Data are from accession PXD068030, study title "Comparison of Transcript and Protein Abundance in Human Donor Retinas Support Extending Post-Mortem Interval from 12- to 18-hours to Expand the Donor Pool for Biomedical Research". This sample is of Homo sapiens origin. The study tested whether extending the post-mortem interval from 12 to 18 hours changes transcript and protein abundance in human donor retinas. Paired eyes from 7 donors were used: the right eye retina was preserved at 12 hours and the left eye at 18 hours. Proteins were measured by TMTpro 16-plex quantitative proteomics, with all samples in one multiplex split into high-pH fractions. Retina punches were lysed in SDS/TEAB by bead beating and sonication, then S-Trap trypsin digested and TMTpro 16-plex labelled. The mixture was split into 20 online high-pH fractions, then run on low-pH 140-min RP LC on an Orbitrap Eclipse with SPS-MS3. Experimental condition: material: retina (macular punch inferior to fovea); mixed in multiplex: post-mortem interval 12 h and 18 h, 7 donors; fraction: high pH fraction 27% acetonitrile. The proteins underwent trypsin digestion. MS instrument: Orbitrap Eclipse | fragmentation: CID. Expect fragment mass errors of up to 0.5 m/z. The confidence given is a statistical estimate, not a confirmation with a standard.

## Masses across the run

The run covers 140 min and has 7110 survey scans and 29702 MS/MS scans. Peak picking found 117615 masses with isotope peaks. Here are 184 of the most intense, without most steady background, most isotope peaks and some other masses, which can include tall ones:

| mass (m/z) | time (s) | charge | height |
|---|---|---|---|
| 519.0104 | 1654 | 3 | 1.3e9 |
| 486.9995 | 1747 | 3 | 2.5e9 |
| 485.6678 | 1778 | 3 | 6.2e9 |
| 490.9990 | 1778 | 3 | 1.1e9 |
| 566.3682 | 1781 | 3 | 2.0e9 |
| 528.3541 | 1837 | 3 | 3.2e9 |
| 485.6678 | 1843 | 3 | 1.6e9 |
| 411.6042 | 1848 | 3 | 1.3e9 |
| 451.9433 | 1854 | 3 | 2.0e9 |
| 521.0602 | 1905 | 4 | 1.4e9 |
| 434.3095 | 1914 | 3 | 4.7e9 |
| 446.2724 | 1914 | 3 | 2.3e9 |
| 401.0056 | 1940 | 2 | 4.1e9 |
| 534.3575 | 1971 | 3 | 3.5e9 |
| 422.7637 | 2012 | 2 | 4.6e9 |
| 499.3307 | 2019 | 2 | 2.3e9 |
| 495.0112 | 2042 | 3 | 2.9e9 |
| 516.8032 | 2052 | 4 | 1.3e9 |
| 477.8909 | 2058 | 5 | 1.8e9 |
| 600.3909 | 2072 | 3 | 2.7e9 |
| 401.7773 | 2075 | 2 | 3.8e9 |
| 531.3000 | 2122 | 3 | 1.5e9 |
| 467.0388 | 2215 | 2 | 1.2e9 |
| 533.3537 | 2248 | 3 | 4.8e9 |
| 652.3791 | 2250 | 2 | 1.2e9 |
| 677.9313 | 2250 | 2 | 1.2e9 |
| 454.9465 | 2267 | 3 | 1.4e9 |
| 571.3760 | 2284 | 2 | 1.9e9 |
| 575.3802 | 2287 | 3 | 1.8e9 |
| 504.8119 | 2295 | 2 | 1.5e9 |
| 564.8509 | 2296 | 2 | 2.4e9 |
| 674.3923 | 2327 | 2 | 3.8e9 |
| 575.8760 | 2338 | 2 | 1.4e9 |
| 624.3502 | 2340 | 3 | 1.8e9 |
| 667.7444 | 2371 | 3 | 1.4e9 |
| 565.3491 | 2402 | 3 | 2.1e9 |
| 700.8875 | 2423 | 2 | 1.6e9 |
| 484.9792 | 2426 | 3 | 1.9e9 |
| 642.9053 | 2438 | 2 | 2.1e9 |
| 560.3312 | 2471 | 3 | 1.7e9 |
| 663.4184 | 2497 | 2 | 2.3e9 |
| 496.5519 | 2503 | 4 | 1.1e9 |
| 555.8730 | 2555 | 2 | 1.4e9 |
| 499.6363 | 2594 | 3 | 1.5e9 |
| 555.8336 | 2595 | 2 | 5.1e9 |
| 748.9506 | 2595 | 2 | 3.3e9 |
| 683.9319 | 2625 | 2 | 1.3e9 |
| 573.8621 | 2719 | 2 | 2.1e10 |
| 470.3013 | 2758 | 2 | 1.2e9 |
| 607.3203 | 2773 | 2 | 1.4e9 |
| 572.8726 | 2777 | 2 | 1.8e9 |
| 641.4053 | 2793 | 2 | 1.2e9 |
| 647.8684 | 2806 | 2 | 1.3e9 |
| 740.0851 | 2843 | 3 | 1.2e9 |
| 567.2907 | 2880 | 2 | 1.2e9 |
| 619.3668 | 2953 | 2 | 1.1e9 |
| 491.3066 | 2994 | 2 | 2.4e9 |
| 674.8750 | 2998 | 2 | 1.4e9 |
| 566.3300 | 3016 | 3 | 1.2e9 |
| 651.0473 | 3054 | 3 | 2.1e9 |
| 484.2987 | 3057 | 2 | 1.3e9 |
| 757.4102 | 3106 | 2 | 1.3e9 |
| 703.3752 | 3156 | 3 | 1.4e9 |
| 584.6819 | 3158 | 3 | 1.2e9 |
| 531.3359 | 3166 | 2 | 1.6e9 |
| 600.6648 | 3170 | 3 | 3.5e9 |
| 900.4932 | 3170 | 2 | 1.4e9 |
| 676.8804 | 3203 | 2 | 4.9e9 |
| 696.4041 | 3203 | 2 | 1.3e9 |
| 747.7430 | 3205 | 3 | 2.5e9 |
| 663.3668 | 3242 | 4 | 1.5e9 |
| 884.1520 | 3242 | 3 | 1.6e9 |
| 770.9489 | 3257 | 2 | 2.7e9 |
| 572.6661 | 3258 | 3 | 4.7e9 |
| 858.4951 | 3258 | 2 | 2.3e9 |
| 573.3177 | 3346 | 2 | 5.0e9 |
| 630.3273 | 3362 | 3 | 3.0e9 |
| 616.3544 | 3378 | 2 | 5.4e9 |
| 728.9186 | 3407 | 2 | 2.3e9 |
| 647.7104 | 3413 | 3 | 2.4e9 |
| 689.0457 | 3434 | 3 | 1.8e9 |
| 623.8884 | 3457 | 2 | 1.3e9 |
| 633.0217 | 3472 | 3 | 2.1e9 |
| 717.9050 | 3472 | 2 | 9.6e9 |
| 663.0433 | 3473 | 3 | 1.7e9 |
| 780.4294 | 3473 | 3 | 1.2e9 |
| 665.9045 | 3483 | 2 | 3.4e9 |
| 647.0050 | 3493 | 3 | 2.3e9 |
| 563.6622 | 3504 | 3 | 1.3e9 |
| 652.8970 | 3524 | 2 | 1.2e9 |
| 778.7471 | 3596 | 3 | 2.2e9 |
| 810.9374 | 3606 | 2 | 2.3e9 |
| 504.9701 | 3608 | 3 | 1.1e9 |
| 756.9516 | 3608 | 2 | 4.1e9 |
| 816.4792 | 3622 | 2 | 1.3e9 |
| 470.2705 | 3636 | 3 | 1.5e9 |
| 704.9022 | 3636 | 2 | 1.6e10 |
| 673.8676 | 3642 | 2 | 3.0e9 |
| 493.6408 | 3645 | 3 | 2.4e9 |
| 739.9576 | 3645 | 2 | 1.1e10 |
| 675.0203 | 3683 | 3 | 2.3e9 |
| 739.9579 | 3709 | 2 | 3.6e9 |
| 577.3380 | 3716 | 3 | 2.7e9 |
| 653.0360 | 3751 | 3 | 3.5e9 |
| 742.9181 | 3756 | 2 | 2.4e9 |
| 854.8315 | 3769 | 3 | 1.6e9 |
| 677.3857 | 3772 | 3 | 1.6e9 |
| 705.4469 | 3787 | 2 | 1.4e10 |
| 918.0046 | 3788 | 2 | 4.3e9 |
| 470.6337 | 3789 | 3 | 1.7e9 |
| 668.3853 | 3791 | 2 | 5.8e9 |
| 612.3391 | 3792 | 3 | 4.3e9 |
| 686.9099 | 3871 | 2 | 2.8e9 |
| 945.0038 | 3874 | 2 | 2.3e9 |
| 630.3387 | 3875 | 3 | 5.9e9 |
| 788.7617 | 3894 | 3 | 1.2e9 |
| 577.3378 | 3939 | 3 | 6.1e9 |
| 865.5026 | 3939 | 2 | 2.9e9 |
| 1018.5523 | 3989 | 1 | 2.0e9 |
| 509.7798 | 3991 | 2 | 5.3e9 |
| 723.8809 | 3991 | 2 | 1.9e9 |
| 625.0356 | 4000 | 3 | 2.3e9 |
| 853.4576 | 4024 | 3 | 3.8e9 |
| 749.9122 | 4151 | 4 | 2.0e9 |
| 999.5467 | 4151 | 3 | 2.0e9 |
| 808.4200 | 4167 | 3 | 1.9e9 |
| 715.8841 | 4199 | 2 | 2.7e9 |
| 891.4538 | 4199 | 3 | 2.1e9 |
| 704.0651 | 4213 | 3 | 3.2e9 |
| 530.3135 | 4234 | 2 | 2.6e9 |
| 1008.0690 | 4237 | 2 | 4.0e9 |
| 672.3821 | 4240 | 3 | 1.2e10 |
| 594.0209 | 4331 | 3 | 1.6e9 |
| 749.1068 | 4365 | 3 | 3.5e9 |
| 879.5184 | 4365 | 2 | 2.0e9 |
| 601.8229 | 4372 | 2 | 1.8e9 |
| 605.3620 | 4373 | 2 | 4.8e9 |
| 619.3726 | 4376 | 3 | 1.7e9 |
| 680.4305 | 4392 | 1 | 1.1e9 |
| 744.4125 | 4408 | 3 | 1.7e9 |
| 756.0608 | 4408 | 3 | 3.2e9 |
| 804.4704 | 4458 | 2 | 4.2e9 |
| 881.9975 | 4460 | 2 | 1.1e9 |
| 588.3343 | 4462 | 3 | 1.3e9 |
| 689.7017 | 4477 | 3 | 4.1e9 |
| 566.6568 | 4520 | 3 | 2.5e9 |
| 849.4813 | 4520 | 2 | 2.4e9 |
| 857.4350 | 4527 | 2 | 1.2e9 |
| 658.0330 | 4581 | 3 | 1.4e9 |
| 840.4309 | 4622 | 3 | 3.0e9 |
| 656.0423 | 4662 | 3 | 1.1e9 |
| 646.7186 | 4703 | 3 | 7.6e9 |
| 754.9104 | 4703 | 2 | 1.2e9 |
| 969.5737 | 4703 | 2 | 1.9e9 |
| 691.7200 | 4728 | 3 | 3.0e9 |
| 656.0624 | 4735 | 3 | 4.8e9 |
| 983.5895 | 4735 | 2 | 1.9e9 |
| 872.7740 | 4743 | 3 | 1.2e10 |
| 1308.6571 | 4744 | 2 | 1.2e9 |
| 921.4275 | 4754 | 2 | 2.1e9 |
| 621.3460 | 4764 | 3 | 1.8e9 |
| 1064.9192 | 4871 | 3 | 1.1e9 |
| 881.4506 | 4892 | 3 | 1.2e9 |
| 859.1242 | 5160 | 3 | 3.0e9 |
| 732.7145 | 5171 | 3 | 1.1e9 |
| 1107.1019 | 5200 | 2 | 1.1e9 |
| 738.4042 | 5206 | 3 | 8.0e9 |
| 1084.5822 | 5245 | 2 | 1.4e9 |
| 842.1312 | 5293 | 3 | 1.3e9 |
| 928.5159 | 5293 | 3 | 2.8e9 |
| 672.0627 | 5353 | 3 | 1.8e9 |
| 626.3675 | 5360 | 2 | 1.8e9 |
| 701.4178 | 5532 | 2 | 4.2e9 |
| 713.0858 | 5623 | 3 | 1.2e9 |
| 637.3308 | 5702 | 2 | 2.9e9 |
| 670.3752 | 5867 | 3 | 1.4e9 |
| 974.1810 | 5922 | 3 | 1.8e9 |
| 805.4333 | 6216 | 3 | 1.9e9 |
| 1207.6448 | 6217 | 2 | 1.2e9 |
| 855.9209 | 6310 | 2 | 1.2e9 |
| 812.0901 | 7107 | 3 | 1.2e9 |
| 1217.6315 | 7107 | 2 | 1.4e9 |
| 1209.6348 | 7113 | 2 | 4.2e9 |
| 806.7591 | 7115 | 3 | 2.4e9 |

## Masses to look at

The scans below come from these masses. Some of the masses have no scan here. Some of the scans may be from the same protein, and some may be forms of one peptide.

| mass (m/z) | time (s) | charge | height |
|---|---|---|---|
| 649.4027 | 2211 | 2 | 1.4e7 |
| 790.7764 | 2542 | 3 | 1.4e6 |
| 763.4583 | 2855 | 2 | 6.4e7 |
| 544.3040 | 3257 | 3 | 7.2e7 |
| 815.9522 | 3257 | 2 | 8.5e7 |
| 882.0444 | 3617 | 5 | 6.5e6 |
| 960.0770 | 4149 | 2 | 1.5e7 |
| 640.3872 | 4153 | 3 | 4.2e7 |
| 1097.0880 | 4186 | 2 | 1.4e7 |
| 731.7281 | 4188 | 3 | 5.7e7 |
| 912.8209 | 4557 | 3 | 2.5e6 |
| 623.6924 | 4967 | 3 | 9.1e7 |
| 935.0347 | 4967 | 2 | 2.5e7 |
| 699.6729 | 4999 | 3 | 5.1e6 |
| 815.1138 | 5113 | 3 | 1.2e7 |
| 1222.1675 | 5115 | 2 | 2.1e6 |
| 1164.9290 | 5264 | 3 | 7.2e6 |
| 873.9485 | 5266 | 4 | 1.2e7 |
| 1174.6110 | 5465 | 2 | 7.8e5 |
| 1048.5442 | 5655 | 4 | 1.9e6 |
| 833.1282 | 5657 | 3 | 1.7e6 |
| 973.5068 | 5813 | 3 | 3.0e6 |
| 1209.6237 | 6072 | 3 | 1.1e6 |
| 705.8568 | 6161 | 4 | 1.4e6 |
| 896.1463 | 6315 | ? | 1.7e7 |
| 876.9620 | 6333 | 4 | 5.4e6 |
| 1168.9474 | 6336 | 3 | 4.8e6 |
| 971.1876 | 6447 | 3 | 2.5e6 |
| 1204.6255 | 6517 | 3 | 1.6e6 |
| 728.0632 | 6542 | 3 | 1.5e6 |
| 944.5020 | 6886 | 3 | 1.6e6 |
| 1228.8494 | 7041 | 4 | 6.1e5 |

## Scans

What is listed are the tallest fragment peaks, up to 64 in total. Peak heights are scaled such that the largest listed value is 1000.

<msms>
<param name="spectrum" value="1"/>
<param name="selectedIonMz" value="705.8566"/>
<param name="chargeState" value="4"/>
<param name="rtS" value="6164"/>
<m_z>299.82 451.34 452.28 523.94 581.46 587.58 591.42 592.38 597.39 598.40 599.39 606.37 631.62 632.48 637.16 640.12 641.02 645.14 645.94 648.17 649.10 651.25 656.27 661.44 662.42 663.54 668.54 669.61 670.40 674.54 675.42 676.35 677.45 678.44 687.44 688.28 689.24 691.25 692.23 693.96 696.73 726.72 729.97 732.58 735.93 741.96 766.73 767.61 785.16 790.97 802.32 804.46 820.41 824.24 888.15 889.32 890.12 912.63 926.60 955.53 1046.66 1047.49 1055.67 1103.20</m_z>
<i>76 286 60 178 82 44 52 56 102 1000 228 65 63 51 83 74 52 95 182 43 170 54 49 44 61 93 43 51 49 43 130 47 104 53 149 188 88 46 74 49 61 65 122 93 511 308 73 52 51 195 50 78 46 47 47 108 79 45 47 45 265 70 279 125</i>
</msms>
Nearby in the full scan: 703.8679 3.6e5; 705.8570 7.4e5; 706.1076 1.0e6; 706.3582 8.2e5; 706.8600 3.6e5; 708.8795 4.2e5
Leading candidate: [TMTpro]-ELQENQDEIENMMNSIFK[TMTpro]
Chance of being right: 85%
Not ruled out: [TMTpro]-ELQENQDEIENM[Oxidation]MNAIFK[TMTpro] - 5%
Another sequence also explains some of the peaks.
Protein: Cohesin subunit SA-1 (STAG1, Q8WVM7)
Fragment matches under the best match:
451.34	y(1)
598.40	y(2)
912.63	y(5)
645.14	y(8)++
888.15	y(12)++
675.42	b(3)
804.46	b(4)
523.94	b(6)++
645.94	b(8)++
889.32	b(12)++
1055.67	b(15)++
1103.20	b(16)-H2O++
581.46	y(2)-NH3 or b(7)++
1046.66	b(6) or b(15)-H2O++
452.28	y(1) isotope
599.39	y(2) isotope
676.35	b(3) isotope

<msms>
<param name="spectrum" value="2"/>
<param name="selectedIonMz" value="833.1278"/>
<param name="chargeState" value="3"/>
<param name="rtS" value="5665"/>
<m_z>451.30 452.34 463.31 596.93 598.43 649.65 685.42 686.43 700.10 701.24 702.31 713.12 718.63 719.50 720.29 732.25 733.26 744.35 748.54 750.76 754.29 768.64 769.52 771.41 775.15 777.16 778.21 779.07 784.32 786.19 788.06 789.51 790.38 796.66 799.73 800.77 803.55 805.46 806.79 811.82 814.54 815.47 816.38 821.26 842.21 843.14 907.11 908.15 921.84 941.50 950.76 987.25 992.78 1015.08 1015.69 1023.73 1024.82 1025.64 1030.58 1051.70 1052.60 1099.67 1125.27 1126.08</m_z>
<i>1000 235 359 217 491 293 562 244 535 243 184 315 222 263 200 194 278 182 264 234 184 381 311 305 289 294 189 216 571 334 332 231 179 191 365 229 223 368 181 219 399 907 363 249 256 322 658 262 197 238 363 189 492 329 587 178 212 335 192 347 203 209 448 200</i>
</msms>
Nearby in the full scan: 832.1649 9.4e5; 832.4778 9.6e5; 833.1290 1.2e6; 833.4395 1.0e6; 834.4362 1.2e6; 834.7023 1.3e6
Leading candidate: [TMTpro]-SAPGPLELDLTGDLESFK[TMTpro]
Chance of being right: 90%
Protein: Rho GDP-dissociation inhibitor 1 (ARHGDIA, P52565)
Fragment matches:
451.30	y(1)
598.43	y(2)
685.42	y(3)
814.54	y(4)
1099.67	y(7)
771.41	y(11)++
463.31	b(2)
649.65	b(10)++
700.10	b(11)++
786.19	b(13)++
907.11	b(15)++
950.76	b(16)++
719.50	b(12)-H2O++
777.16	b(13)-H2O++
1015.08	b(17)-H2O++
941.50	y(14)++ or b(16)-H2O++
452.34	y(1) isotope
686.43	y(3) isotope

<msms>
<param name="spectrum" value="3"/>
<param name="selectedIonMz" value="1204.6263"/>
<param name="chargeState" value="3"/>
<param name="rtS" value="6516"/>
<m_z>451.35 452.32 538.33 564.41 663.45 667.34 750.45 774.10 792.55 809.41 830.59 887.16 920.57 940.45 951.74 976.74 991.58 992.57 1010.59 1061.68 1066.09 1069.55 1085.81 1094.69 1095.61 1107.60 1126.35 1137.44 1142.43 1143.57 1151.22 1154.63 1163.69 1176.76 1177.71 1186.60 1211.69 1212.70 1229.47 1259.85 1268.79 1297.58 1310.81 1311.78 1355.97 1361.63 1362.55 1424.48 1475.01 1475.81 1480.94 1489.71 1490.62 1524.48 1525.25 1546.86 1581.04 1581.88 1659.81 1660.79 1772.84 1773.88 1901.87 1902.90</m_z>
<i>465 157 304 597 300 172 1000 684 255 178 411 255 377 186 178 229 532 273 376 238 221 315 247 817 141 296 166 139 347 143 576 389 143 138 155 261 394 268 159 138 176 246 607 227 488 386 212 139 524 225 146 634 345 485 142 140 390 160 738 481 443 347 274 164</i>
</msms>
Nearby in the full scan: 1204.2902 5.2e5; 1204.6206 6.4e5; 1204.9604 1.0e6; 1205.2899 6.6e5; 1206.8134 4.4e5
Leading candidate: [TMTpro]-FQTQMEEYQGLLENN[Deamidated]GLVGYAQEVLK[TMTpro] at M+1
Chance of being right: 75%
Not ruled out: [TMTpro]-FQTQMEEYQGLLEN[Deamidated]NGLVGYAQEVLK[TMTpro] at M+1 - 15%
Protein: E3 ubiquitin-protein ligase TRIM36 (TRIM36, Q9NQ86)
Fragment matches under the best match:
451.35	y(1)
564.41	y(2)
663.45	y(3)
792.55	y(4)
920.57	y(5)
991.58	y(6)
1154.63	y(7)
1211.69	y(8)
1480.94	y(11)
976.74	y(15)++
1061.68	y(17)++
809.41	b(4)
940.45	b(5)
1069.55	b(6)
1361.63	b(8)
1489.71	b(9)
1659.81	b(11)
830.59	b(11)++
1772.84	b(12)
887.16	b(12)++
1901.87	b(13)
951.74	b(13)++
1066.09	b(15)++
1094.69	b(16)++
1151.22	b(17)++
1229.47	b(19)++
1475.01	b(23)++
1524.48	b(24)++
1581.04	b(25)++
1310.81	y(9) or b(20)++
992.57	y(6) isotope
1212.70	y(8) isotope
1362.55	b(8) isotope
1490.62	b(9) isotope
1660.79	b(11) isotope
1773.88	b(12) isotope
1902.90	b(13) isotope

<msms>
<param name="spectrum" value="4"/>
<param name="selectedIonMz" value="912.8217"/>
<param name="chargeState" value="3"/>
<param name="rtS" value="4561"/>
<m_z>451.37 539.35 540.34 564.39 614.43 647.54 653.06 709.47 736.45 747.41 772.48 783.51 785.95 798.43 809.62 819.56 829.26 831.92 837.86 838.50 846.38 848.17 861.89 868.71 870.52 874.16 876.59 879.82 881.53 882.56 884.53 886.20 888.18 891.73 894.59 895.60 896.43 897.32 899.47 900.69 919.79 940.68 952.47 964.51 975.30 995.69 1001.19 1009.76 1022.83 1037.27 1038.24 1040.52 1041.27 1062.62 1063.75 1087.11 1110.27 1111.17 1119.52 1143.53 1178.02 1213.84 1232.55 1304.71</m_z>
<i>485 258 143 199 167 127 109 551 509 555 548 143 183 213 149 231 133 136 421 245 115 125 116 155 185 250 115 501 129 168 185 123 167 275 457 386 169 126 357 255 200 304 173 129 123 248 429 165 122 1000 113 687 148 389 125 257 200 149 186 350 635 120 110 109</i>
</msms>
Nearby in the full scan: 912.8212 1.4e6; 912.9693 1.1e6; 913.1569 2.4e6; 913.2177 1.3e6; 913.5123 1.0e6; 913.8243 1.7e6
Leading candidate: [TMTpro]-EQGQPFQGQLSGLYYN[Deamidated]GLK[TMTpro]
Chance of being right: 95%
Protein: Neurexin-1-beta (NRXN1, P58400)
Fragment matches:
451.37	y(1)
564.39	y(2)
736.45	y(4)
899.47	y(5)
1062.62	y(6)
1232.55	y(8)
809.62	y(12)++
995.69	y(15)++
747.41	b(4)
1119.52	b(7)
1304.71	b(9)
653.06	b(9)++
709.47	b(10)++
837.86	b(13)++
919.79	b(14)++
1001.19	b(15)++
1087.11	b(17)++
1143.53	b(18)++
881.53	y(5)-H2O
1063.75	y(6) isotope

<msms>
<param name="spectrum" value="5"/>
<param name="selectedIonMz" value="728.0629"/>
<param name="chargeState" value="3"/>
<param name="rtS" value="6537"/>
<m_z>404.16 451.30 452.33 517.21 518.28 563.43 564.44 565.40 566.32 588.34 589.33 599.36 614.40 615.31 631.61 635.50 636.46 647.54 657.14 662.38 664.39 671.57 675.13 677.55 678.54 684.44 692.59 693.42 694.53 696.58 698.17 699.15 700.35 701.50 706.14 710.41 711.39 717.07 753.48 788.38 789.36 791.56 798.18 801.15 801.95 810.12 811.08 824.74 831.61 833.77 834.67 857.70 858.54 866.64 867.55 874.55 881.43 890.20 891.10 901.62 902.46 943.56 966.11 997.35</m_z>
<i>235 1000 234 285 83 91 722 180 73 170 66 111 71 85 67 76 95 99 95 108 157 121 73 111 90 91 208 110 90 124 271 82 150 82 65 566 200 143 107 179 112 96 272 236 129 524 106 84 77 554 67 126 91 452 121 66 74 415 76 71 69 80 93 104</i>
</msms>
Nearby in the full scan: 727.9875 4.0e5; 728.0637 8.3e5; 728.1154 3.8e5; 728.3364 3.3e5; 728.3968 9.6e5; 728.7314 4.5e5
Leading candidate: [Acetyl]-M[Oxidation]DVLAEANGTFALNLLK[TMTpro]
Chance of being right: 99%
Protein: Serpin B6 (SERPINB6, P35237)
Fragment matches:
451.30	y(1)
564.44	y(2)
677.55	y(3)
791.56	y(4)
698.17	y(10)++
798.18	y(12)++
833.77	y(13)++
890.20	y(14)++
997.35	y(16)++
404.16	b(3)
517.21	b(4)
588.34	b(5)
788.38	b(7)
696.58	b(13)++
753.48	b(14)++
810.12	b(15)++
866.64	b(16)++
452.33	y(1) isotope
518.28	b(4) isotope
565.40	y(2) isotope
589.33	b(5) isotope
789.36	b(7) isotope

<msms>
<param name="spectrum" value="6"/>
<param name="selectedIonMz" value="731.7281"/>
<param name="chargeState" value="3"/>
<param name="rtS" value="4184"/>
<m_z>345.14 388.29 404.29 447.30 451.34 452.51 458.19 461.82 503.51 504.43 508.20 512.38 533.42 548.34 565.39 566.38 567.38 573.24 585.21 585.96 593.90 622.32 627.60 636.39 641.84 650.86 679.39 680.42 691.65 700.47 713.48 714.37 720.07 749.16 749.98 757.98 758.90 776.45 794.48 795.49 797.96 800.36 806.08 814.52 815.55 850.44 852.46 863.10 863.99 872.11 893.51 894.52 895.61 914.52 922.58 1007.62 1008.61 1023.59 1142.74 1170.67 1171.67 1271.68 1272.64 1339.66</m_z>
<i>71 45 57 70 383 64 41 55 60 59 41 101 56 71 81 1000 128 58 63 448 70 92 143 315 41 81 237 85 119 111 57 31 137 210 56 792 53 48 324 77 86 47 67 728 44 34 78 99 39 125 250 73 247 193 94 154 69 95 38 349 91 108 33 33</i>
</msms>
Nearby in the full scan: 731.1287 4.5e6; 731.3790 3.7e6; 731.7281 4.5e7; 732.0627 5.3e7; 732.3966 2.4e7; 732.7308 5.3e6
Leading candidate: [TMTpro]-VEFNVNYTQDLDK[TMTpro]
Chance of being right: 99%
Protein: NIF3-like protein 1 (NIF3L1, Q9GZT8)
Fragment matches:
451.34	y(1)
566.38	y(2)
679.39	y(3)
922.58	y(5)
461.82	y(5)++
1023.59	y(6)
512.38	y(6)++
593.90	y(7)++
650.86	y(8)++
895.61	y(12)++
404.29	b(1)
533.42	b(2)
893.51	b(5)
1007.62	b(6)
1170.67	b(7)
585.96	b(7)++
1271.68	b(8)
636.39	b(8)++
814.52	b(11)++
872.11	b(12)++
548.34	y(2)-H2O
641.84	y(8)-H2O++
627.60	b(8)-H2O++
863.10	b(12)-H2O++
691.65	b(9)-H2O++ or y(9)-H2O++
700.47	y(9)++ or b(9)++
794.48	y(4) or b(4)
452.51	y(1) isotope
567.38	y(2) isotope
894.52	b(5) isotope
1008.61	b(6) isotope
1171.67	b(7) isotope
1272.64	b(8) isotope

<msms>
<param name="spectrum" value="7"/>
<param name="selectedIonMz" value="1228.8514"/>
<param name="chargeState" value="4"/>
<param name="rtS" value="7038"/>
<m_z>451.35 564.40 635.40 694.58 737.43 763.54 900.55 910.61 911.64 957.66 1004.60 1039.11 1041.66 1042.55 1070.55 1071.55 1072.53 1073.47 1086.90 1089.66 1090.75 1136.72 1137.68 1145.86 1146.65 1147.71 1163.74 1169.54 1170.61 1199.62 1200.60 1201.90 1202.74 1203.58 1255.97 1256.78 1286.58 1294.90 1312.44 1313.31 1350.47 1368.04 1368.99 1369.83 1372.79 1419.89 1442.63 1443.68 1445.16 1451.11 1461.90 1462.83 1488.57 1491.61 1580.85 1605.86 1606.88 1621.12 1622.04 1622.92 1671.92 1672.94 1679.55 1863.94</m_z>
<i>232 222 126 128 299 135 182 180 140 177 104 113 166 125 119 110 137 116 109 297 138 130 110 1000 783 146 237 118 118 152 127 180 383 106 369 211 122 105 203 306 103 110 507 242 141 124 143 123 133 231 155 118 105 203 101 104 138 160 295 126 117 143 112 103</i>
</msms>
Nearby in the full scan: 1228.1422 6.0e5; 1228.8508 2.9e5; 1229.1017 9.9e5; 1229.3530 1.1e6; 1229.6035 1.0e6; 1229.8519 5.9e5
Leading candidate: [TMTpro]-DFAVYGLENEYQEEGQLLGQFTYDQDGESLQMFQALK[TMTpro]
Chance of being right: 99%
Protein: SUN domain-containing protein 1 (SUN1, O94901)
Fragment matches:
451.35	y(1)
564.40	y(2)
635.40	y(3)
763.54	y(4)
910.61	y(5)
1041.66	y(6)
1369.83	y(9)
1039.11	y(15)++
1255.97	y(19)++
1312.44	y(20)++
1368.99	y(21)++
737.43	b(4)
900.55	b(5)
1070.55	b(7)
1199.62	b(8)
1442.63	b(10)
1605.86	b(11)
1145.86	b(17)++
1294.90	b(20)++
1622.04	b(25)++
1679.55	b(26)++
957.66	y(14)++ or b(6)
1042.55	y(6) isotope
1200.60	b(8) isotope
1443.68	b(10) isotope

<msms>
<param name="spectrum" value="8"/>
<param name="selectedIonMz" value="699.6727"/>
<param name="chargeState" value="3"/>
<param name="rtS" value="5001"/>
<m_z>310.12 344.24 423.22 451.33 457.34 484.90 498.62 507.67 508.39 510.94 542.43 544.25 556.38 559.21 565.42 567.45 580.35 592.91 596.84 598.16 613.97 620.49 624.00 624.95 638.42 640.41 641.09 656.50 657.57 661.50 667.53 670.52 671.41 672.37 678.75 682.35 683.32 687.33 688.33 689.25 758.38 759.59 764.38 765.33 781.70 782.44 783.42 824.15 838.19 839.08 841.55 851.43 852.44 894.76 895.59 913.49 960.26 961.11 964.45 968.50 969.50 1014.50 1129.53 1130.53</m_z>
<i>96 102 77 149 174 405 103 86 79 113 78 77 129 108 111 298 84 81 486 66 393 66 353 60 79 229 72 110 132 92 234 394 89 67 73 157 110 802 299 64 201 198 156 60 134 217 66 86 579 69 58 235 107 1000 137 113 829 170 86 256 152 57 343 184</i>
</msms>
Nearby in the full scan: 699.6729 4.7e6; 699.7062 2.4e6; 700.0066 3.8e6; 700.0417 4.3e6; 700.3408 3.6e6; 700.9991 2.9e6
Leading candidate: [TMTpro]-FGSWMTDPLAPEGDNR
Chance of being right: 90%
Protein: Noelin (OLFM1, Q99784)
Fragment matches:
687.33	y(6)
344.24	y(6)++
758.38	y(7)
968.50	y(9)
484.90	y(9)++
542.43	y(10)++
592.91	y(11)++
782.44	b(4)
913.49	b(5)
1014.50	b(6)
1129.53	b(7)
613.97	b(8)++
670.52	b(9)++
764.38	b(4)-H2O
661.50	b(9)-H2O++
688.33	y(6) isotope
765.33	b(4)-H2O isotope
783.42	b(4) isotope
969.50	y(9) isotope
1130.53	b(7) isotope

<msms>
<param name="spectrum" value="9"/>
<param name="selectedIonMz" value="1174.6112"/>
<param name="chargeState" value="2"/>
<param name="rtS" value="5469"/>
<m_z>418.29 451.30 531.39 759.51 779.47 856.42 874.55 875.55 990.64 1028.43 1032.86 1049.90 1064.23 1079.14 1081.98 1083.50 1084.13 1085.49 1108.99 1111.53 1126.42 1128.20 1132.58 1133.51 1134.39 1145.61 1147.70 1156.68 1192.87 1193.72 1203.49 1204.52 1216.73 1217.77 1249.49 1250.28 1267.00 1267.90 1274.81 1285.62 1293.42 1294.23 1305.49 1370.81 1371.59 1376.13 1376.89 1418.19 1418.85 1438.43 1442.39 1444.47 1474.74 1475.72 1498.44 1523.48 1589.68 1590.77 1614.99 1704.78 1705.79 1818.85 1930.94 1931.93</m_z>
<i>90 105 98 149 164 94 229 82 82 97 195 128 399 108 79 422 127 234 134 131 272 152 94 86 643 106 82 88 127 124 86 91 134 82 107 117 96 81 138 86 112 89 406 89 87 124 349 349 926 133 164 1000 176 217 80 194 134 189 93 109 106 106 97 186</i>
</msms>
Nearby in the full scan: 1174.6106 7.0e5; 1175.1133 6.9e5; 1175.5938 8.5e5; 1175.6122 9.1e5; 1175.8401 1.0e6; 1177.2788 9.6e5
Leading candidate: [TMTpro]-ILLDDTGLAYIC[Carbamidomethyl]QTYER
Chance of being right: 90%
Protein: CCR4-NOT transcription complex subunit 9 (CNOT9, Q92600)
Fragment matches:
856.42	y(6)
1132.58	y(8)
1203.49	y(9)
1474.74	y(12)
1589.68	y(13)
1704.78	y(14)
1930.94	y(16)
418.29	b(1)
531.39	b(2)
759.51	b(4)
874.55	b(5)
1145.61	b(8)
1216.73	b(9)
875.55	b(5) isotope
1217.77	b(9) isotope
1705.79	y(14) isotope

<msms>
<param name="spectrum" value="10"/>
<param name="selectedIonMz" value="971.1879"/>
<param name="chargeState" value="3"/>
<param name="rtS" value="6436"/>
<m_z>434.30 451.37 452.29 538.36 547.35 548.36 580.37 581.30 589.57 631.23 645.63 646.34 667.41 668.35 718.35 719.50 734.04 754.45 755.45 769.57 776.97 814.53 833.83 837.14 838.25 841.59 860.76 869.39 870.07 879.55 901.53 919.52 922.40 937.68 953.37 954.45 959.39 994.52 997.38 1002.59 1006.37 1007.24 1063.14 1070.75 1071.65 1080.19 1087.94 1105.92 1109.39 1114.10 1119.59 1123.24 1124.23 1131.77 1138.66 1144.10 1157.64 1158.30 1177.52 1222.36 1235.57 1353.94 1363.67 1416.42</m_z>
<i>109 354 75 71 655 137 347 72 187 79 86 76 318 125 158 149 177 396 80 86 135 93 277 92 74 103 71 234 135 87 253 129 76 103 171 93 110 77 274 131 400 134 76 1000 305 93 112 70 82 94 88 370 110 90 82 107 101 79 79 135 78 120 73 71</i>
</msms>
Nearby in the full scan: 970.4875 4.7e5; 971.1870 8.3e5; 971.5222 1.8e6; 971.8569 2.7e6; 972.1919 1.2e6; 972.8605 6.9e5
Leading candidate: [TMTpro]-ELPPPPLELFDLDETFSSEK[TMTpro]
Chance of being right: 99%
Protein: Intraflagellar transport protein 52 homolog (IFT52, Q9Y366)
Fragment matches:
451.37	y(1)
580.37	y(2)
667.41	y(3)
754.45	y(4)
901.53	y(5)
1002.59	y(6)
434.30	b(1)
547.35	b(2)
776.97	b(11)++
833.83	b(12)++
1006.37	b(15)++
1123.24	b(17)++
1070.75	b(16)-H2O++
1114.10	b(17)-H2O++
1157.64	b(18)-H2O++
1222.36	b(19)-H2O++
452.29	y(1) isotope
548.36	b(2) isotope
581.30	y(2) isotope
668.35	y(3) isotope
755.45	y(4) isotope

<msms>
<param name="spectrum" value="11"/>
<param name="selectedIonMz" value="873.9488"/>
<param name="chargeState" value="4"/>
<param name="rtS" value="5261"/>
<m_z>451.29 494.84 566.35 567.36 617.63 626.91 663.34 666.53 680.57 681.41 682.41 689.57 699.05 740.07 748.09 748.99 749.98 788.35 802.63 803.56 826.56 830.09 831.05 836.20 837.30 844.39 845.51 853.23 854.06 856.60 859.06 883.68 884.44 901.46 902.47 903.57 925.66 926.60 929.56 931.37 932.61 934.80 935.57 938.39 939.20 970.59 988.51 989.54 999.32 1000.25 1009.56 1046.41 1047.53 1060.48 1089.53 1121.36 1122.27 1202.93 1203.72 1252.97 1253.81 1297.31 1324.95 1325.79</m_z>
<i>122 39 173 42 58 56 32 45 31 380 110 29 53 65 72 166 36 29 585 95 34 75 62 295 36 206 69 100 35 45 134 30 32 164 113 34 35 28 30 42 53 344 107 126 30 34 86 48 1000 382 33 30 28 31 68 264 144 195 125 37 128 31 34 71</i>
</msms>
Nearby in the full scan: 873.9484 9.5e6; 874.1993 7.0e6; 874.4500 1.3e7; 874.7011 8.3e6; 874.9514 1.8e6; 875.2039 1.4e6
Leading candidate: [TMTpro]-AIYDIERPDLITYEPFYTSGYDDK[TMTpro]
Chance of being right: 99%
Protein: Actin-binding LIM protein 1 (ABLIM1, O14639)
Fragment matches:
451.29	y(1)
566.35	y(2)
681.41	y(3)
844.39	y(4)
901.46	y(5)
988.51	y(6)
494.84	y(6)++
1089.53	y(7)
626.91	y(8)++
748.99	y(10)++
1009.56	b(6)
802.63	b(11)++
853.23	b(12)++
934.80	b(13)++
999.32	b(14)++
1121.36	b(16)++
1202.93	b(17)++
663.34	y(3)-H2O
884.44	y(5)-NH3
567.36	y(2) isotope
682.41	y(3) isotope
845.51	y(4) isotope
902.47	y(5) isotope
989.54	y(6) isotope

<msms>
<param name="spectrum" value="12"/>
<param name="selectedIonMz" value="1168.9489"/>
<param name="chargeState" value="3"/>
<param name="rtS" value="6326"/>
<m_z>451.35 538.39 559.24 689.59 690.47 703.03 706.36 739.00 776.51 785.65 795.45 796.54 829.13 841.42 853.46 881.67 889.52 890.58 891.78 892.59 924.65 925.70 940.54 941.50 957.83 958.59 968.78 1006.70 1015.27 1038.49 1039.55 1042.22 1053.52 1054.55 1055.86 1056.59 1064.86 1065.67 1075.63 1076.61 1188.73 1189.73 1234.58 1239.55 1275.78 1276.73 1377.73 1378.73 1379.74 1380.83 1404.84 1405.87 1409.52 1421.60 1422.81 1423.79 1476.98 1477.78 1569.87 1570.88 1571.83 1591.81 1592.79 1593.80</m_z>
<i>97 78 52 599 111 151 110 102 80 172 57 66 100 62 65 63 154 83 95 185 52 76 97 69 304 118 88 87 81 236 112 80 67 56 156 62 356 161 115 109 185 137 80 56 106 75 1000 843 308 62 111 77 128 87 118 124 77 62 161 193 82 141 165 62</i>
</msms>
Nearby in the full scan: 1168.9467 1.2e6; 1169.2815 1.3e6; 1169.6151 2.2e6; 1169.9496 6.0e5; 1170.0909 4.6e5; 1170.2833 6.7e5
Leading candidate: [TMTpro]-QTELLGELSFFSSGIDVPEINEEQSK[TMTpro]
Chance of being right: 99%
Protein: E3 ubiquitin-protein ligase TRIM36 (TRIM36, Q9NQ86)
Fragment matches:
451.35	y(1)
538.39	y(2)
795.45	y(4)
924.65	y(5)
1038.49	y(6)
1377.73	y(9)
689.59	y(9)++
739.00	y(10)++
1591.81	y(11)
796.54	y(11)++
881.67	y(13)++
968.78	y(15)++
1042.22	y(16)++
1421.60	y(23)++
776.51	b(4)
889.52	b(5)
1075.63	b(7)
1188.73	b(8)
1275.78	b(9)
1422.81	b(10)
1569.87	b(11)
829.13	b(12)++
957.83	b(15)++
1015.27	b(16)++
1064.86	b(17)++
1234.58	b(20)++
1404.84	b(10)-H2O
890.58	b(5) isotope
1039.55	y(6) isotope
1189.73	b(8) isotope
1276.73	b(9) isotope
1378.73	y(9) isotope
1405.87	b(10)-H2O isotope
1423.79	b(10) isotope
1570.88	b(11) isotope
1592.79	y(11) isotope

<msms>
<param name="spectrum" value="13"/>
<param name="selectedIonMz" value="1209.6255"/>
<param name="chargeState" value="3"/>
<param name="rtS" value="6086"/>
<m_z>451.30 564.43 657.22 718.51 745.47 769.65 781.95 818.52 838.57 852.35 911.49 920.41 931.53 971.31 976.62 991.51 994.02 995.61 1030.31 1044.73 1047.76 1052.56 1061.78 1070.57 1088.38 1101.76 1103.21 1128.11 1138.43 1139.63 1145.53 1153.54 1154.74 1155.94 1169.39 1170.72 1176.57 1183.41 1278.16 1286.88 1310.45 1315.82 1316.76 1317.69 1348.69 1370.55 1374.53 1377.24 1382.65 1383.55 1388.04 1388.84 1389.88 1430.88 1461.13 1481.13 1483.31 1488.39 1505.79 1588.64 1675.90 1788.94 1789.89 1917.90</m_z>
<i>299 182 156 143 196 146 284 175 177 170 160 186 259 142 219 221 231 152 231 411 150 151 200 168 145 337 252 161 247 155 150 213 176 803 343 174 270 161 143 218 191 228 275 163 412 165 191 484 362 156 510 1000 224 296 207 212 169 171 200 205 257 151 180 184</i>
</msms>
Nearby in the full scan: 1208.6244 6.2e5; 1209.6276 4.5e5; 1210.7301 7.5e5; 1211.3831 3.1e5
Leading candidate: [TMTpro]-FQTQM[Oxidation]EEYQGLLENN[Deamidated]GLVGYAQEVLK[TMTpro]
Chance of being right: 75%
Not ruled out: [TMTpro]-FQTQM[Oxidation]EEYQGLLEN[Deamidated]NGLVGYAQEVLK[TMTpro] - 10%; [TMTpro]-FQTQM[Oxidation]EEYQGLLENNGLVGYAQEVLK[TMTpro] at M+1 - 5%
Protein: E3 ubiquitin-protein ligase TRIM36 (TRIM36, Q9NQ86)
Fragment matches under the best match:
451.30	y(1)
564.43	y(2)
991.51	y(6)
976.62	y(15)++
1061.78	y(17)++
1505.79	b(9)
1675.90	b(11)
1788.94	b(12)
1917.90	b(13)
1052.56	y(17)-H2O++
920.41	y(5) or y(14)++
1588.64	b(25)++ or y(25)++
1789.89	b(12) isotope

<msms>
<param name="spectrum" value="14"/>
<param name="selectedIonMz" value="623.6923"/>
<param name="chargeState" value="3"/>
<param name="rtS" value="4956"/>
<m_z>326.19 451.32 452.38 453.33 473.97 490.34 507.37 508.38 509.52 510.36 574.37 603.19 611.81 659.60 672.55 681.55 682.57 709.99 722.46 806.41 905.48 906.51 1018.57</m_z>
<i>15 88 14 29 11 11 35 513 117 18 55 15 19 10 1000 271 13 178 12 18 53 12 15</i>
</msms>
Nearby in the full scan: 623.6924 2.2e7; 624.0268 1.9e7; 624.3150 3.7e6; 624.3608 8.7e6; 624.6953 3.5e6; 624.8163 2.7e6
Leading candidate: [TMTpro]-DEAWVLETIGK[TMTpro]
Chance of being right: 99%
Protein: Secernin-1 (SCRN1, Q12765)
Fragment matches:
451.32	y(1)
508.38	y(2)
722.46	y(4)
806.41	b(4)
905.48	b(5)
453.33	b(5)++
1018.57	b(6)
574.37	b(7)++
681.55	b(9)++
709.99	b(10)++
672.55	b(9)-H2O++
452.38	y(1) isotope
509.52	y(2) isotope
906.51	b(5) isotope

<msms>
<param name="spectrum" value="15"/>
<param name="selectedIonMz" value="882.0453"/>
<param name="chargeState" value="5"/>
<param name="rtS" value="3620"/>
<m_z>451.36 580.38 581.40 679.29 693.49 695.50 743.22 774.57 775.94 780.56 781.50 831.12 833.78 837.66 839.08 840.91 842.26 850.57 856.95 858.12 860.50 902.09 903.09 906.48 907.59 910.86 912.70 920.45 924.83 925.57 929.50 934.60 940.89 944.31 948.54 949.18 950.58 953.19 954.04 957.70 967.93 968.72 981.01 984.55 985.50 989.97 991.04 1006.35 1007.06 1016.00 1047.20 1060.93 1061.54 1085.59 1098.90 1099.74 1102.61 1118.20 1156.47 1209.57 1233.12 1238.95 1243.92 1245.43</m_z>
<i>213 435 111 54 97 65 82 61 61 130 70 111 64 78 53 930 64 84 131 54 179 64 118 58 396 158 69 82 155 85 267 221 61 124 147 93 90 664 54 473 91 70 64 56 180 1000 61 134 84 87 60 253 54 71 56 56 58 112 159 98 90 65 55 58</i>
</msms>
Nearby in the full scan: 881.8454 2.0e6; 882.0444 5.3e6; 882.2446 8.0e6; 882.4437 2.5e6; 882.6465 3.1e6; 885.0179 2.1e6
Leading candidate: [TMTpro]-HFPEAGIHYPDSTTGDGK[TMTpro]PLATDYN[Deamidated]GNC[Carbamidomethyl]SLEK[TMTpro] at M+1
Chance of being right: 70%
Not ruled out: [TMTpro]-HFPEAGIHYPDSTTGDGK[TMTpro]PLATDYNGN[Deamidated]C[Carbamidomethyl]SLEK[TMTpro] at M+1 - 15%
Protein: NADH dehydrogenase [ubiquinone] 1 alpha subcomplex subunit 10, mitochondrial (NDUFA10, O95299)
Fragment matches under the best match:
451.36	y(1)
580.38	y(2)
693.49	y(3)
780.56	y(4)
695.50	y(9)++
839.08	y(12)++
929.50	b(14)++
840.91	b(18)+++
1060.93	b(24)+++
1118.20	b(26)+++
925.57	b(6)-H2O
1006.35	b(23)+++ or b(16)-H2O++
1209.57	y(8)-NH3 or b(28)+++
581.40	y(2) isotope
781.50	y(4) isotope

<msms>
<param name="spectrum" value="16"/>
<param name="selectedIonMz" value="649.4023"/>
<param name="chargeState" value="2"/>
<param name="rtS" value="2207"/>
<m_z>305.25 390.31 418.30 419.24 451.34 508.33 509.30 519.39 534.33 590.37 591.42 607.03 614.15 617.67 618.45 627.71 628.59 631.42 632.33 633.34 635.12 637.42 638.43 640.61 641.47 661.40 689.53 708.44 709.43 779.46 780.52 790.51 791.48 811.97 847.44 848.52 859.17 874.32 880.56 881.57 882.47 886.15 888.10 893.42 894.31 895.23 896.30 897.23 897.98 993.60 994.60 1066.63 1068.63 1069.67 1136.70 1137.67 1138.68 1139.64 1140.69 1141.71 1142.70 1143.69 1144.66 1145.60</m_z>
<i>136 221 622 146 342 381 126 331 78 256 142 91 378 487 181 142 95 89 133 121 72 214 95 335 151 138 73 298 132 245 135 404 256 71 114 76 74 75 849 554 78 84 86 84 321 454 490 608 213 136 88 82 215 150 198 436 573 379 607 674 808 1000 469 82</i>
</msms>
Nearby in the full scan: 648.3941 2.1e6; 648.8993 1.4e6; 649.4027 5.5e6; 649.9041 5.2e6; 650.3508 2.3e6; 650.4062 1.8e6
Leading candidate: [TMTpro]-ITAAEGK[TMTpro]
Chance of being right: 99%
Protein: MICOS complex subunit MIC60 (IMMT, Q16891)
Fragment matches:
451.34	y(1)
508.33	y(2)
637.42	y(3)
708.44	y(4)
779.46	y(5)
880.56	y(6)
418.30	b(1)
519.39	b(2)
590.37	b(3)
661.40	b(4)
790.51	b(5)
847.44	b(6)
390.31	a(1)
640.61	parent-H2O++
419.24	b(1) isotope
509.30	y(2) isotope
638.43	y(3) isotope
709.43	y(4) isotope
780.52	y(5) isotope
791.48	b(5) isotope
848.52	b(6) isotope
881.57	y(6) isotope

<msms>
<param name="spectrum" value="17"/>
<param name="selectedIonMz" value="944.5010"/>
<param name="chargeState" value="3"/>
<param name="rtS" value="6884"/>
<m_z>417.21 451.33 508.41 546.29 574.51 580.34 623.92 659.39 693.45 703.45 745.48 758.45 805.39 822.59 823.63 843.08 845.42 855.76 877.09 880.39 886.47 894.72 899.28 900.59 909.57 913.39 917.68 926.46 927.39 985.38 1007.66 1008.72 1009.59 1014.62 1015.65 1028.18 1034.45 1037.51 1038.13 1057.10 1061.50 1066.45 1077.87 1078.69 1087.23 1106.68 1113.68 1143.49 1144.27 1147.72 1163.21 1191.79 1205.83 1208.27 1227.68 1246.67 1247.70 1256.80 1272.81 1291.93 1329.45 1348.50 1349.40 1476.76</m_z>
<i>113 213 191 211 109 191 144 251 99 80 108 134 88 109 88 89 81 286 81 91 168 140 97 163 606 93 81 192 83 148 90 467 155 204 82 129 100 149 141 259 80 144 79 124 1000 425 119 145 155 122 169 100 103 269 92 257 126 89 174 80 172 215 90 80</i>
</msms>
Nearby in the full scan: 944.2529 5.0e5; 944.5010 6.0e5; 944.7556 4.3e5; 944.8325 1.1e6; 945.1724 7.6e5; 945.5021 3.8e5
Leading candidate: [TMTpro]-VEVLC[Carbamidomethyl]ELVNDENVQQVLEELR
Chance of being right: 99%
Protein: AP-4 complex subunit beta-1 (AP4B1, Q9Y6B7)
Fragment matches:
417.21	y(3)
546.29	y(4)
659.39	y(5)
758.45	y(6)
886.47	y(7)
1014.62	y(8)
1113.68	y(9)
1227.68	y(10)
843.08	y(14)++
745.48	b(4)
1034.45	b(6)
1147.72	b(7)
1246.67	b(8)
909.57	b(13)++
1037.51	b(15)++
1087.23	b(16)++
1208.27	b(18)++
1272.81	b(19)++
1329.45	b(20)++
900.59	b(13)-H2O++
1077.87	b(16)-H2O++
1015.65	y(8) isotope
1247.70	b(8) isotope

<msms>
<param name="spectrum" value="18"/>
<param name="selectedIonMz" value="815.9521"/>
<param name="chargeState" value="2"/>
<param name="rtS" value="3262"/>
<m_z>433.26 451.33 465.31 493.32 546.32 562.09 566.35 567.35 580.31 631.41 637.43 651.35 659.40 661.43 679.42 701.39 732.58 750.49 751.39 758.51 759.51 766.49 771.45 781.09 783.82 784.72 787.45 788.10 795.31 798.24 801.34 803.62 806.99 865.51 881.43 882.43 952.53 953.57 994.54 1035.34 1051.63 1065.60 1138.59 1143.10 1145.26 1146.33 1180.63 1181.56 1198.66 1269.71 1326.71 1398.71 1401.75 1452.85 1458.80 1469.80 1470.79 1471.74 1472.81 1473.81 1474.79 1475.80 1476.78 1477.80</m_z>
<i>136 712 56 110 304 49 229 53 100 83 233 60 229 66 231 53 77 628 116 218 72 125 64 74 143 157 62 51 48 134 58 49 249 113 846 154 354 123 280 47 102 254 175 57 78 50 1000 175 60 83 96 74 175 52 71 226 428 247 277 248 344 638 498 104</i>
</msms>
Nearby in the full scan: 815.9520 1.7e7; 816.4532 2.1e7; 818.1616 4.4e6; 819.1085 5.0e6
Leading candidate: [TMTpro]-GMSVSDLADK[TMTpro]
Chance of being right: 99%
Protein: MICOS complex subunit MIC60 (IMMT, Q16891)
Fragment matches:
451.33	y(1)
566.35	y(2)
637.43	y(3)
750.49	y(4)
865.51	y(5)
952.53	y(6)
1051.63	y(7)
1138.59	y(8)
1269.71	y(9)
493.32	b(2)
580.31	b(3)
679.42	b(4)
766.49	b(5)
881.43	b(6)
994.54	b(7)
1065.60	b(8)
1180.63	b(9)
732.58	y(4)-H2O
661.43	b(4)-H2O
465.31	a(2)
651.35	a(4)
433.26	y(5)++ or y(1)-H2O
806.99	parent-H2O++
567.35	y(2) isotope
751.39	y(4) isotope
882.43	b(6) isotope
953.57	y(6) isotope
1181.56	b(9) isotope

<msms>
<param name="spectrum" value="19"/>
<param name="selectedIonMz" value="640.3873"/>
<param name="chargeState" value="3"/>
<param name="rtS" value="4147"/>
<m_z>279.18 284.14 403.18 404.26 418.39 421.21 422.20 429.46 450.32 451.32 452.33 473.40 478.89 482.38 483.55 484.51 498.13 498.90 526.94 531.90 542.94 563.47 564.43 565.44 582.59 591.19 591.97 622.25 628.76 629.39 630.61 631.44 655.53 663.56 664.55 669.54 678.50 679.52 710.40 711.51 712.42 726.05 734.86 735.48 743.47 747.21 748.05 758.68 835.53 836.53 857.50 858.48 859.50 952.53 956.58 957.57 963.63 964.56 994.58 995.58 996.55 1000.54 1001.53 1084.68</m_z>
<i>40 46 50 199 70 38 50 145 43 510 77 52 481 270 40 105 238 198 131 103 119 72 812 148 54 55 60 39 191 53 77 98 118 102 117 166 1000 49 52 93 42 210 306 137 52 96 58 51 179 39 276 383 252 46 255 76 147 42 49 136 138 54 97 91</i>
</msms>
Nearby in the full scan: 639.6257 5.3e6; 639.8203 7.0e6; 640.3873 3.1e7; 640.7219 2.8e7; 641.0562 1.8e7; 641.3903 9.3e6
Leading candidate: [TMTpro]-VPELNVQN[Deamidated]GVLK[TMTpro]
Chance of being right: 95%
Protein: Splicing factor 3B subunit 1 (SF3B1, O75533)
Fragment matches:
451.32	y(1)
564.43	y(2)
663.56	y(3)
835.53	y(5)
418.39	y(5)++
963.63	y(6)
482.38	y(6)++
531.90	y(7)++
758.68	y(11)++
404.26	b(1)
743.47	b(4)
857.50	b(5)
429.46	b(5)++
956.58	b(6)
478.89	b(6)++
1084.68	b(7)
542.94	b(7)++
628.76	b(9)++
678.50	b(10)++
734.86	b(11)++
669.54	b(10)-H2O++
726.05	b(11)-H2O++
452.33	y(1) isotope
565.44	y(2) isotope
836.53	y(5) isotope
957.57	b(6) isotope
964.56	y(6) isotope

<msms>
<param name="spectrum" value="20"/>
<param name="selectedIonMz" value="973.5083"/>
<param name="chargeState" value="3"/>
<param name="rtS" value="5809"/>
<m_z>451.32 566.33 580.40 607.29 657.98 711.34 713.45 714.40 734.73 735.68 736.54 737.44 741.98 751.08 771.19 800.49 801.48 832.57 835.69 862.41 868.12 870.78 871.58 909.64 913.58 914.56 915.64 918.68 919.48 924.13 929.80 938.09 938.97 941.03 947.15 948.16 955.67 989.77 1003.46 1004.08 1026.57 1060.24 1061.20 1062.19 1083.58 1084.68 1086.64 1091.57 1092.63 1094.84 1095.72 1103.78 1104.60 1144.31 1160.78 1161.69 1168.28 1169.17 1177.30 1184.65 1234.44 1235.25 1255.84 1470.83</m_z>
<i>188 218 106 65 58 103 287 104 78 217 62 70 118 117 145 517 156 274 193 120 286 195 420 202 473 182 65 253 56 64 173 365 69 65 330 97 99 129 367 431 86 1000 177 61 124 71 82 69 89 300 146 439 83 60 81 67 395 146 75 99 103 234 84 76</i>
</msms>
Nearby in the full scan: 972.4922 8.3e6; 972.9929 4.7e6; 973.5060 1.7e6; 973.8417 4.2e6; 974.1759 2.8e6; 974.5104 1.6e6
Leading candidate: [TMTpro]-AVHDLEEDTWYATGILSFDK[TMTpro]
Chance of being right: 99%
Protein: Haptoglobin (HP, P00738)
Fragment matches:
451.32	y(1)
566.33	y(2)
713.45	y(3)
800.49	y(4)
913.58	y(5)
1026.57	y(6)
1083.58	y(7)
1184.65	y(8)
1255.84	y(9)
607.29	b(8)++
657.98	b(9)++
751.08	b(10)++
832.57	b(11)++
868.12	b(12)++
918.68	b(13)++
947.15	b(14)++
1003.46	b(15)++
1060.24	b(16)++
1103.78	b(17)++
1177.30	b(18)++
741.98	b(10)-H2O++
909.64	b(13)-H2O++
938.09	b(14)-H2O++
1094.84	b(17)-H2O++
1168.28	b(18)-H2O++
714.40	y(3) isotope
801.48	y(4) isotope
914.56	y(5) isotope
1084.68	y(7) isotope

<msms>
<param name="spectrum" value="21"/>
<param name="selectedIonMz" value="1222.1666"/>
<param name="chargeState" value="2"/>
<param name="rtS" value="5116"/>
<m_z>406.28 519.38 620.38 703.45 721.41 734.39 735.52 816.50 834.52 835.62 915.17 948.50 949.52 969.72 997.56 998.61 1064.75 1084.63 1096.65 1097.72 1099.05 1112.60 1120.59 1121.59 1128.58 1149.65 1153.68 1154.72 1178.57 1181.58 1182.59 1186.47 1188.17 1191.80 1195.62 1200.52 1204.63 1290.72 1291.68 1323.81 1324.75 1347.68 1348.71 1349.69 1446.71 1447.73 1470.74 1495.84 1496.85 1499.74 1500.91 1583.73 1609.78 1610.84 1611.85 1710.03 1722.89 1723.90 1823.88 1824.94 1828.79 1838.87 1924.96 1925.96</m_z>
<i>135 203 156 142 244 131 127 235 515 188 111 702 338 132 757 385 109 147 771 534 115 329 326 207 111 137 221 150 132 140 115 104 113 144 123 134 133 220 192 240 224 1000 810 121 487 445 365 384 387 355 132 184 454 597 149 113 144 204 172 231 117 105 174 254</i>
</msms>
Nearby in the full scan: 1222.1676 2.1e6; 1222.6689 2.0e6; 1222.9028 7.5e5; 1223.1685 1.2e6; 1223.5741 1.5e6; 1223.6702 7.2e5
Leading candidate: [TMTpro]-TITTLYVGGLGDTITETDLR
Chance of being right: 99%
Protein: Pre-mRNA-splicing factor RBM22 (RBM22, Q9NW64)
Fragment matches:
734.39	y(6)
948.50	y(8)
1120.59	y(10)
1290.72	y(12)
1347.68	y(13)
1446.71	y(14)
1609.78	y(15)
1722.89	y(16)
1823.88	y(17)
1924.96	y(18)
406.28	b(1)
519.38	b(2)
620.38	b(3)
721.41	b(4)
834.52	b(5)
997.56	b(6)
1096.65	b(7)
1153.68	b(8)
1323.81	b(10)
1495.84	b(12)
1710.03	b(14)
703.45	b(4)-H2O
816.50	b(5)-H2O
835.62	b(5) isotope
949.52	y(8) isotope
998.61	b(6) isotope
1097.72	b(7) isotope
1121.59	y(10) isotope
1154.72	b(8) isotope
1291.68	y(12) isotope
1324.75	b(10) isotope
1348.71	y(13) isotope
1447.73	y(14) isotope
1496.85	b(12) isotope
1824.94	y(17) isotope
1925.96	y(18) isotope

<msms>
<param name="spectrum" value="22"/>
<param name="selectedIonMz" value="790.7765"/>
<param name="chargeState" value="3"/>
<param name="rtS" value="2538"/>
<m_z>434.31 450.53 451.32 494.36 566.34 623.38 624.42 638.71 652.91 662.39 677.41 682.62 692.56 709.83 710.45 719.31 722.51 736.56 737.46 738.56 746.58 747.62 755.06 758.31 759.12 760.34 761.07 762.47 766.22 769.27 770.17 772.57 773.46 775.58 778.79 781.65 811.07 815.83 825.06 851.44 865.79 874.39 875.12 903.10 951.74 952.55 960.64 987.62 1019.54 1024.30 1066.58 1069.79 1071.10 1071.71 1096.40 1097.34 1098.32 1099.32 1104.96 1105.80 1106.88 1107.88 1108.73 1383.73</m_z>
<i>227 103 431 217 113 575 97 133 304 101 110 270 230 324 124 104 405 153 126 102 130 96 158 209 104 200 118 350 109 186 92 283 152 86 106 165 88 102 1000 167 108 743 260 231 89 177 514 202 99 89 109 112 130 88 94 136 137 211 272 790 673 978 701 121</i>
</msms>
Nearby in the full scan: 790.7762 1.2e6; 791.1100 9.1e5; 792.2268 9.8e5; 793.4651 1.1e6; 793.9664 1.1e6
Leading candidate: [TMTpro]-K[TMTpro]YSPGYNTEVGDK[TMTpro]
Chance of being right: 99%
Protein: NADH dehydrogenase [ubiquinone] 1 alpha subcomplex subunit 10, mitochondrial (NDUFA10, O95299)
Fragment matches:
451.32	y(1)
566.34	y(2)
623.38	y(3)
722.51	y(4)
851.44	y(5)
952.55	y(6)
1066.58	y(7)
1383.73	y(10)
692.56	y(10)++
987.62	b(3)
494.36	b(3)++
652.91	b(6)++
709.83	b(7)++
760.34	b(8)++
825.06	b(9)++
874.39	b(10)++
903.10	b(11)++
960.64	b(12)++
434.31	y(1)-NH3
951.74	b(12)-H2O++
624.42	y(3) isotope

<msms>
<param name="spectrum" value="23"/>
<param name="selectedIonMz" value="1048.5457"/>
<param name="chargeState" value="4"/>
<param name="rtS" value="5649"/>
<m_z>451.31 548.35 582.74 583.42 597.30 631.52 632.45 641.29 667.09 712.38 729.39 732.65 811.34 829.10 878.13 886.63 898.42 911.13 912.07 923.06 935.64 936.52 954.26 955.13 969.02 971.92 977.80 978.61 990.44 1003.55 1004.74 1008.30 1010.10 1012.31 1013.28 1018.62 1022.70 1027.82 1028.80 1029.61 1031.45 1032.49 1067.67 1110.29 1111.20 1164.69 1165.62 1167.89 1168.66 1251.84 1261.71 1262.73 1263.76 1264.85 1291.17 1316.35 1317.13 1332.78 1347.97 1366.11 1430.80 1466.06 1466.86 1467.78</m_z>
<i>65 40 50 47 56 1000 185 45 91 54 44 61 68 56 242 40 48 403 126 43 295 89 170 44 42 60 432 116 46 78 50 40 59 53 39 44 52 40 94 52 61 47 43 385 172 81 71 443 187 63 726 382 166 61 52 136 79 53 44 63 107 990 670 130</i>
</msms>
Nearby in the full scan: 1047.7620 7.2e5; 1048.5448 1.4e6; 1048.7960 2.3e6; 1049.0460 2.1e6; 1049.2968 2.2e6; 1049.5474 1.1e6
Leading candidate: [TMTpro]-ISVDDALQHPYINVWYDPAEVEAPPPQIYDK[TMTpro]
Chance of being right: 99%
Protein: Mitogen-activated protein kinase 10 (MAPK10, P53779)
Fragment matches:
451.31	y(1)
729.39	y(3)
1067.67	y(6)
1164.69	y(7)
1261.71	y(8)
631.52	y(8)++
1332.78	y(9)
667.09	y(9)++
1018.62	b(7)
829.10	b(12)++
935.64	b(14)++
1028.80	b(15)++
1110.29	b(16)++
1167.89	b(17)++
1251.84	b(19)++
1316.35	b(20)++
1466.06	b(23)++
548.35	y(2)-H2O
712.38	y(3)-NH3
1165.62	y(7) isotope
1262.73	y(8) isotope

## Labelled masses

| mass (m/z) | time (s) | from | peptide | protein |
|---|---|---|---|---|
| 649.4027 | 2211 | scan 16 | [TMTpro]-ITAAEGK[TMTpro] | IMMT |
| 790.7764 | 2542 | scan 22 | [TMTpro]-K[TMTpro]YSPGYNTEVGDK[TMTpro] | NDUFA10 |
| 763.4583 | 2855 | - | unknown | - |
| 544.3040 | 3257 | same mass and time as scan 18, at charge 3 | [TMTpro]-GMSVSDLADK[TMTpro] | IMMT |
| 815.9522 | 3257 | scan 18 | [TMTpro]-GMSVSDLADK[TMTpro] | IMMT |
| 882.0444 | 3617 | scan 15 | [TMTpro]-HFPEAGIHYPDSTTGDGK[TMTpro]PLATDYN[Deamidated]GNC[Carbamidomethyl]SLEK[TMTpro] at M+1 (uncertain) | NDUFA10 |
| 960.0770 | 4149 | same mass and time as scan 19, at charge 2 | [TMTpro]-VPELNVQN[Deamidated]GVLK[TMTpro] | SF3B1 |
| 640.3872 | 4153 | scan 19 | [TMTpro]-VPELNVQN[Deamidated]GVLK[TMTpro] | SF3B1 |
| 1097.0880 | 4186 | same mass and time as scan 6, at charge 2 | [TMTpro]-VEFNVNYTQDLDK[TMTpro] | NIF3L1 |
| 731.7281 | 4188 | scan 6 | [TMTpro]-VEFNVNYTQDLDK[TMTpro] | NIF3L1 |
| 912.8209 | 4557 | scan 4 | [TMTpro]-EQGQPFQGQLSGLYYN[Deamidated]GLK[TMTpro] | NRXN1 |
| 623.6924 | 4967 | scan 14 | [TMTpro]-DEAWVLETIGK[TMTpro] | SCRN1 |
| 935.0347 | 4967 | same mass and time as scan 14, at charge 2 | [TMTpro]-DEAWVLETIGK[TMTpro] | SCRN1 |
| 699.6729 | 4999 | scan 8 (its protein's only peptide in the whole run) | [TMTpro]-FGSWMTDPLAPEGDNR | OLFM1 (rests on one peptide) |
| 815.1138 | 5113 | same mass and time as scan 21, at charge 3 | [TMTpro]-TITTLYVGGLGDTITETDLR | RBM22 |
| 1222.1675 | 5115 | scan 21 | [TMTpro]-TITTLYVGGLGDTITETDLR | RBM22 |
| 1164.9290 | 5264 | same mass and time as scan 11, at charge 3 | [TMTpro]-AIYDIERPDLITYEPFYTSGYDDK[TMTpro] | ABLIM1 |
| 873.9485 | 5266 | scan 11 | [TMTpro]-AIYDIERPDLITYEPFYTSGYDDK[TMTpro] | ABLIM1 |
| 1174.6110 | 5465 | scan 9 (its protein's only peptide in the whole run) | [TMTpro]-ILLDDTGLAYIC[Carbamidomethyl]QTYER | CNOT9 (rests on one peptide) |
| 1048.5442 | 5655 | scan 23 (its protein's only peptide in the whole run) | [TMTpro]-ISVDDALQHPYINVWYDPAEVEAPPPQIYDK[TMTpro] | MAPK10 (rests on one peptide) |
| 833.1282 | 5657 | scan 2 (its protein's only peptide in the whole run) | [TMTpro]-SAPGPLELDLTGDLESFK[TMTpro] | ARHGDIA (rests on one peptide) |
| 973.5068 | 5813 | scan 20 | [TMTpro]-AVHDLEEDTWYATGILSFDK[TMTpro] | HP |
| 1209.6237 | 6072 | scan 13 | [TMTpro]-FQTQM[Oxidation]EEYQGLLENN[Deamidated]GLVGYAQEVLK[TMTpro] (modification uncertain) | TRIM36 |
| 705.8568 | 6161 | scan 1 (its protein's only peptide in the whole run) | [TMTpro]-ELQENQDEIENMMNSIFK[TMTpro] | STAG1 (rests on one peptide) |
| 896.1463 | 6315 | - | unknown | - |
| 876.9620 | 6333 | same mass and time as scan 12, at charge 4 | [TMTpro]-QTELLGELSFFSSGIDVPEINEEQSK[TMTpro] | TRIM36 |
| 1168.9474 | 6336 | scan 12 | [TMTpro]-QTELLGELSFFSSGIDVPEINEEQSK[TMTpro] | TRIM36 |
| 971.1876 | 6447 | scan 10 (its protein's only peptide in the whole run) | [TMTpro]-ELPPPPLELFDLDETFSSEK[TMTpro] | IFT52 (rests on one peptide) |
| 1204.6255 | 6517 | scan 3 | [TMTpro]-FQTQMEEYQGLLENN[Deamidated]GLVGYAQEVLK[TMTpro] at M+1 (uncertain) | TRIM36 |
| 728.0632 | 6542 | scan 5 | [Acetyl]-M[Oxidation]DVLAEANGTFALNLLK[TMTpro] | SERPINB6 |
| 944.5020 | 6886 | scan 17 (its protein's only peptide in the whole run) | [TMTpro]-VEVLC[Carbamidomethyl]ELVNDENVQQVLEELR | AP4B1 (rests on one peptide) |
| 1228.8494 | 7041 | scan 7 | [TMTpro]-DFAVYGLENEYQEEGQLLGQFTYDQDGESLQMFQALK[TMTpro] | SUN1 |

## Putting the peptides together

- Scans 3, 12 and 13: 2 peptides of E3 ubiquitin-protein ligase TRIM36 (TRIM36, Q9NQ86). These scans cover residues 332-357 and 403-428 of its 728 residues.
- Scans 15 and 22: 2 peptides of NADH dehydrogenase [ubiquinone] 1 alpha subcomplex subunit 10, mitochondrial (NDUFA10, O95299). These scans cover residues 85-116 and 338-350 of its 355 residues.
- Scans 16 and 18: 2 peptides of MICOS complex subunit MIC60 (IMMT, Q16891). These scans cover residues 324-330 and 386-395 of its 758 residues.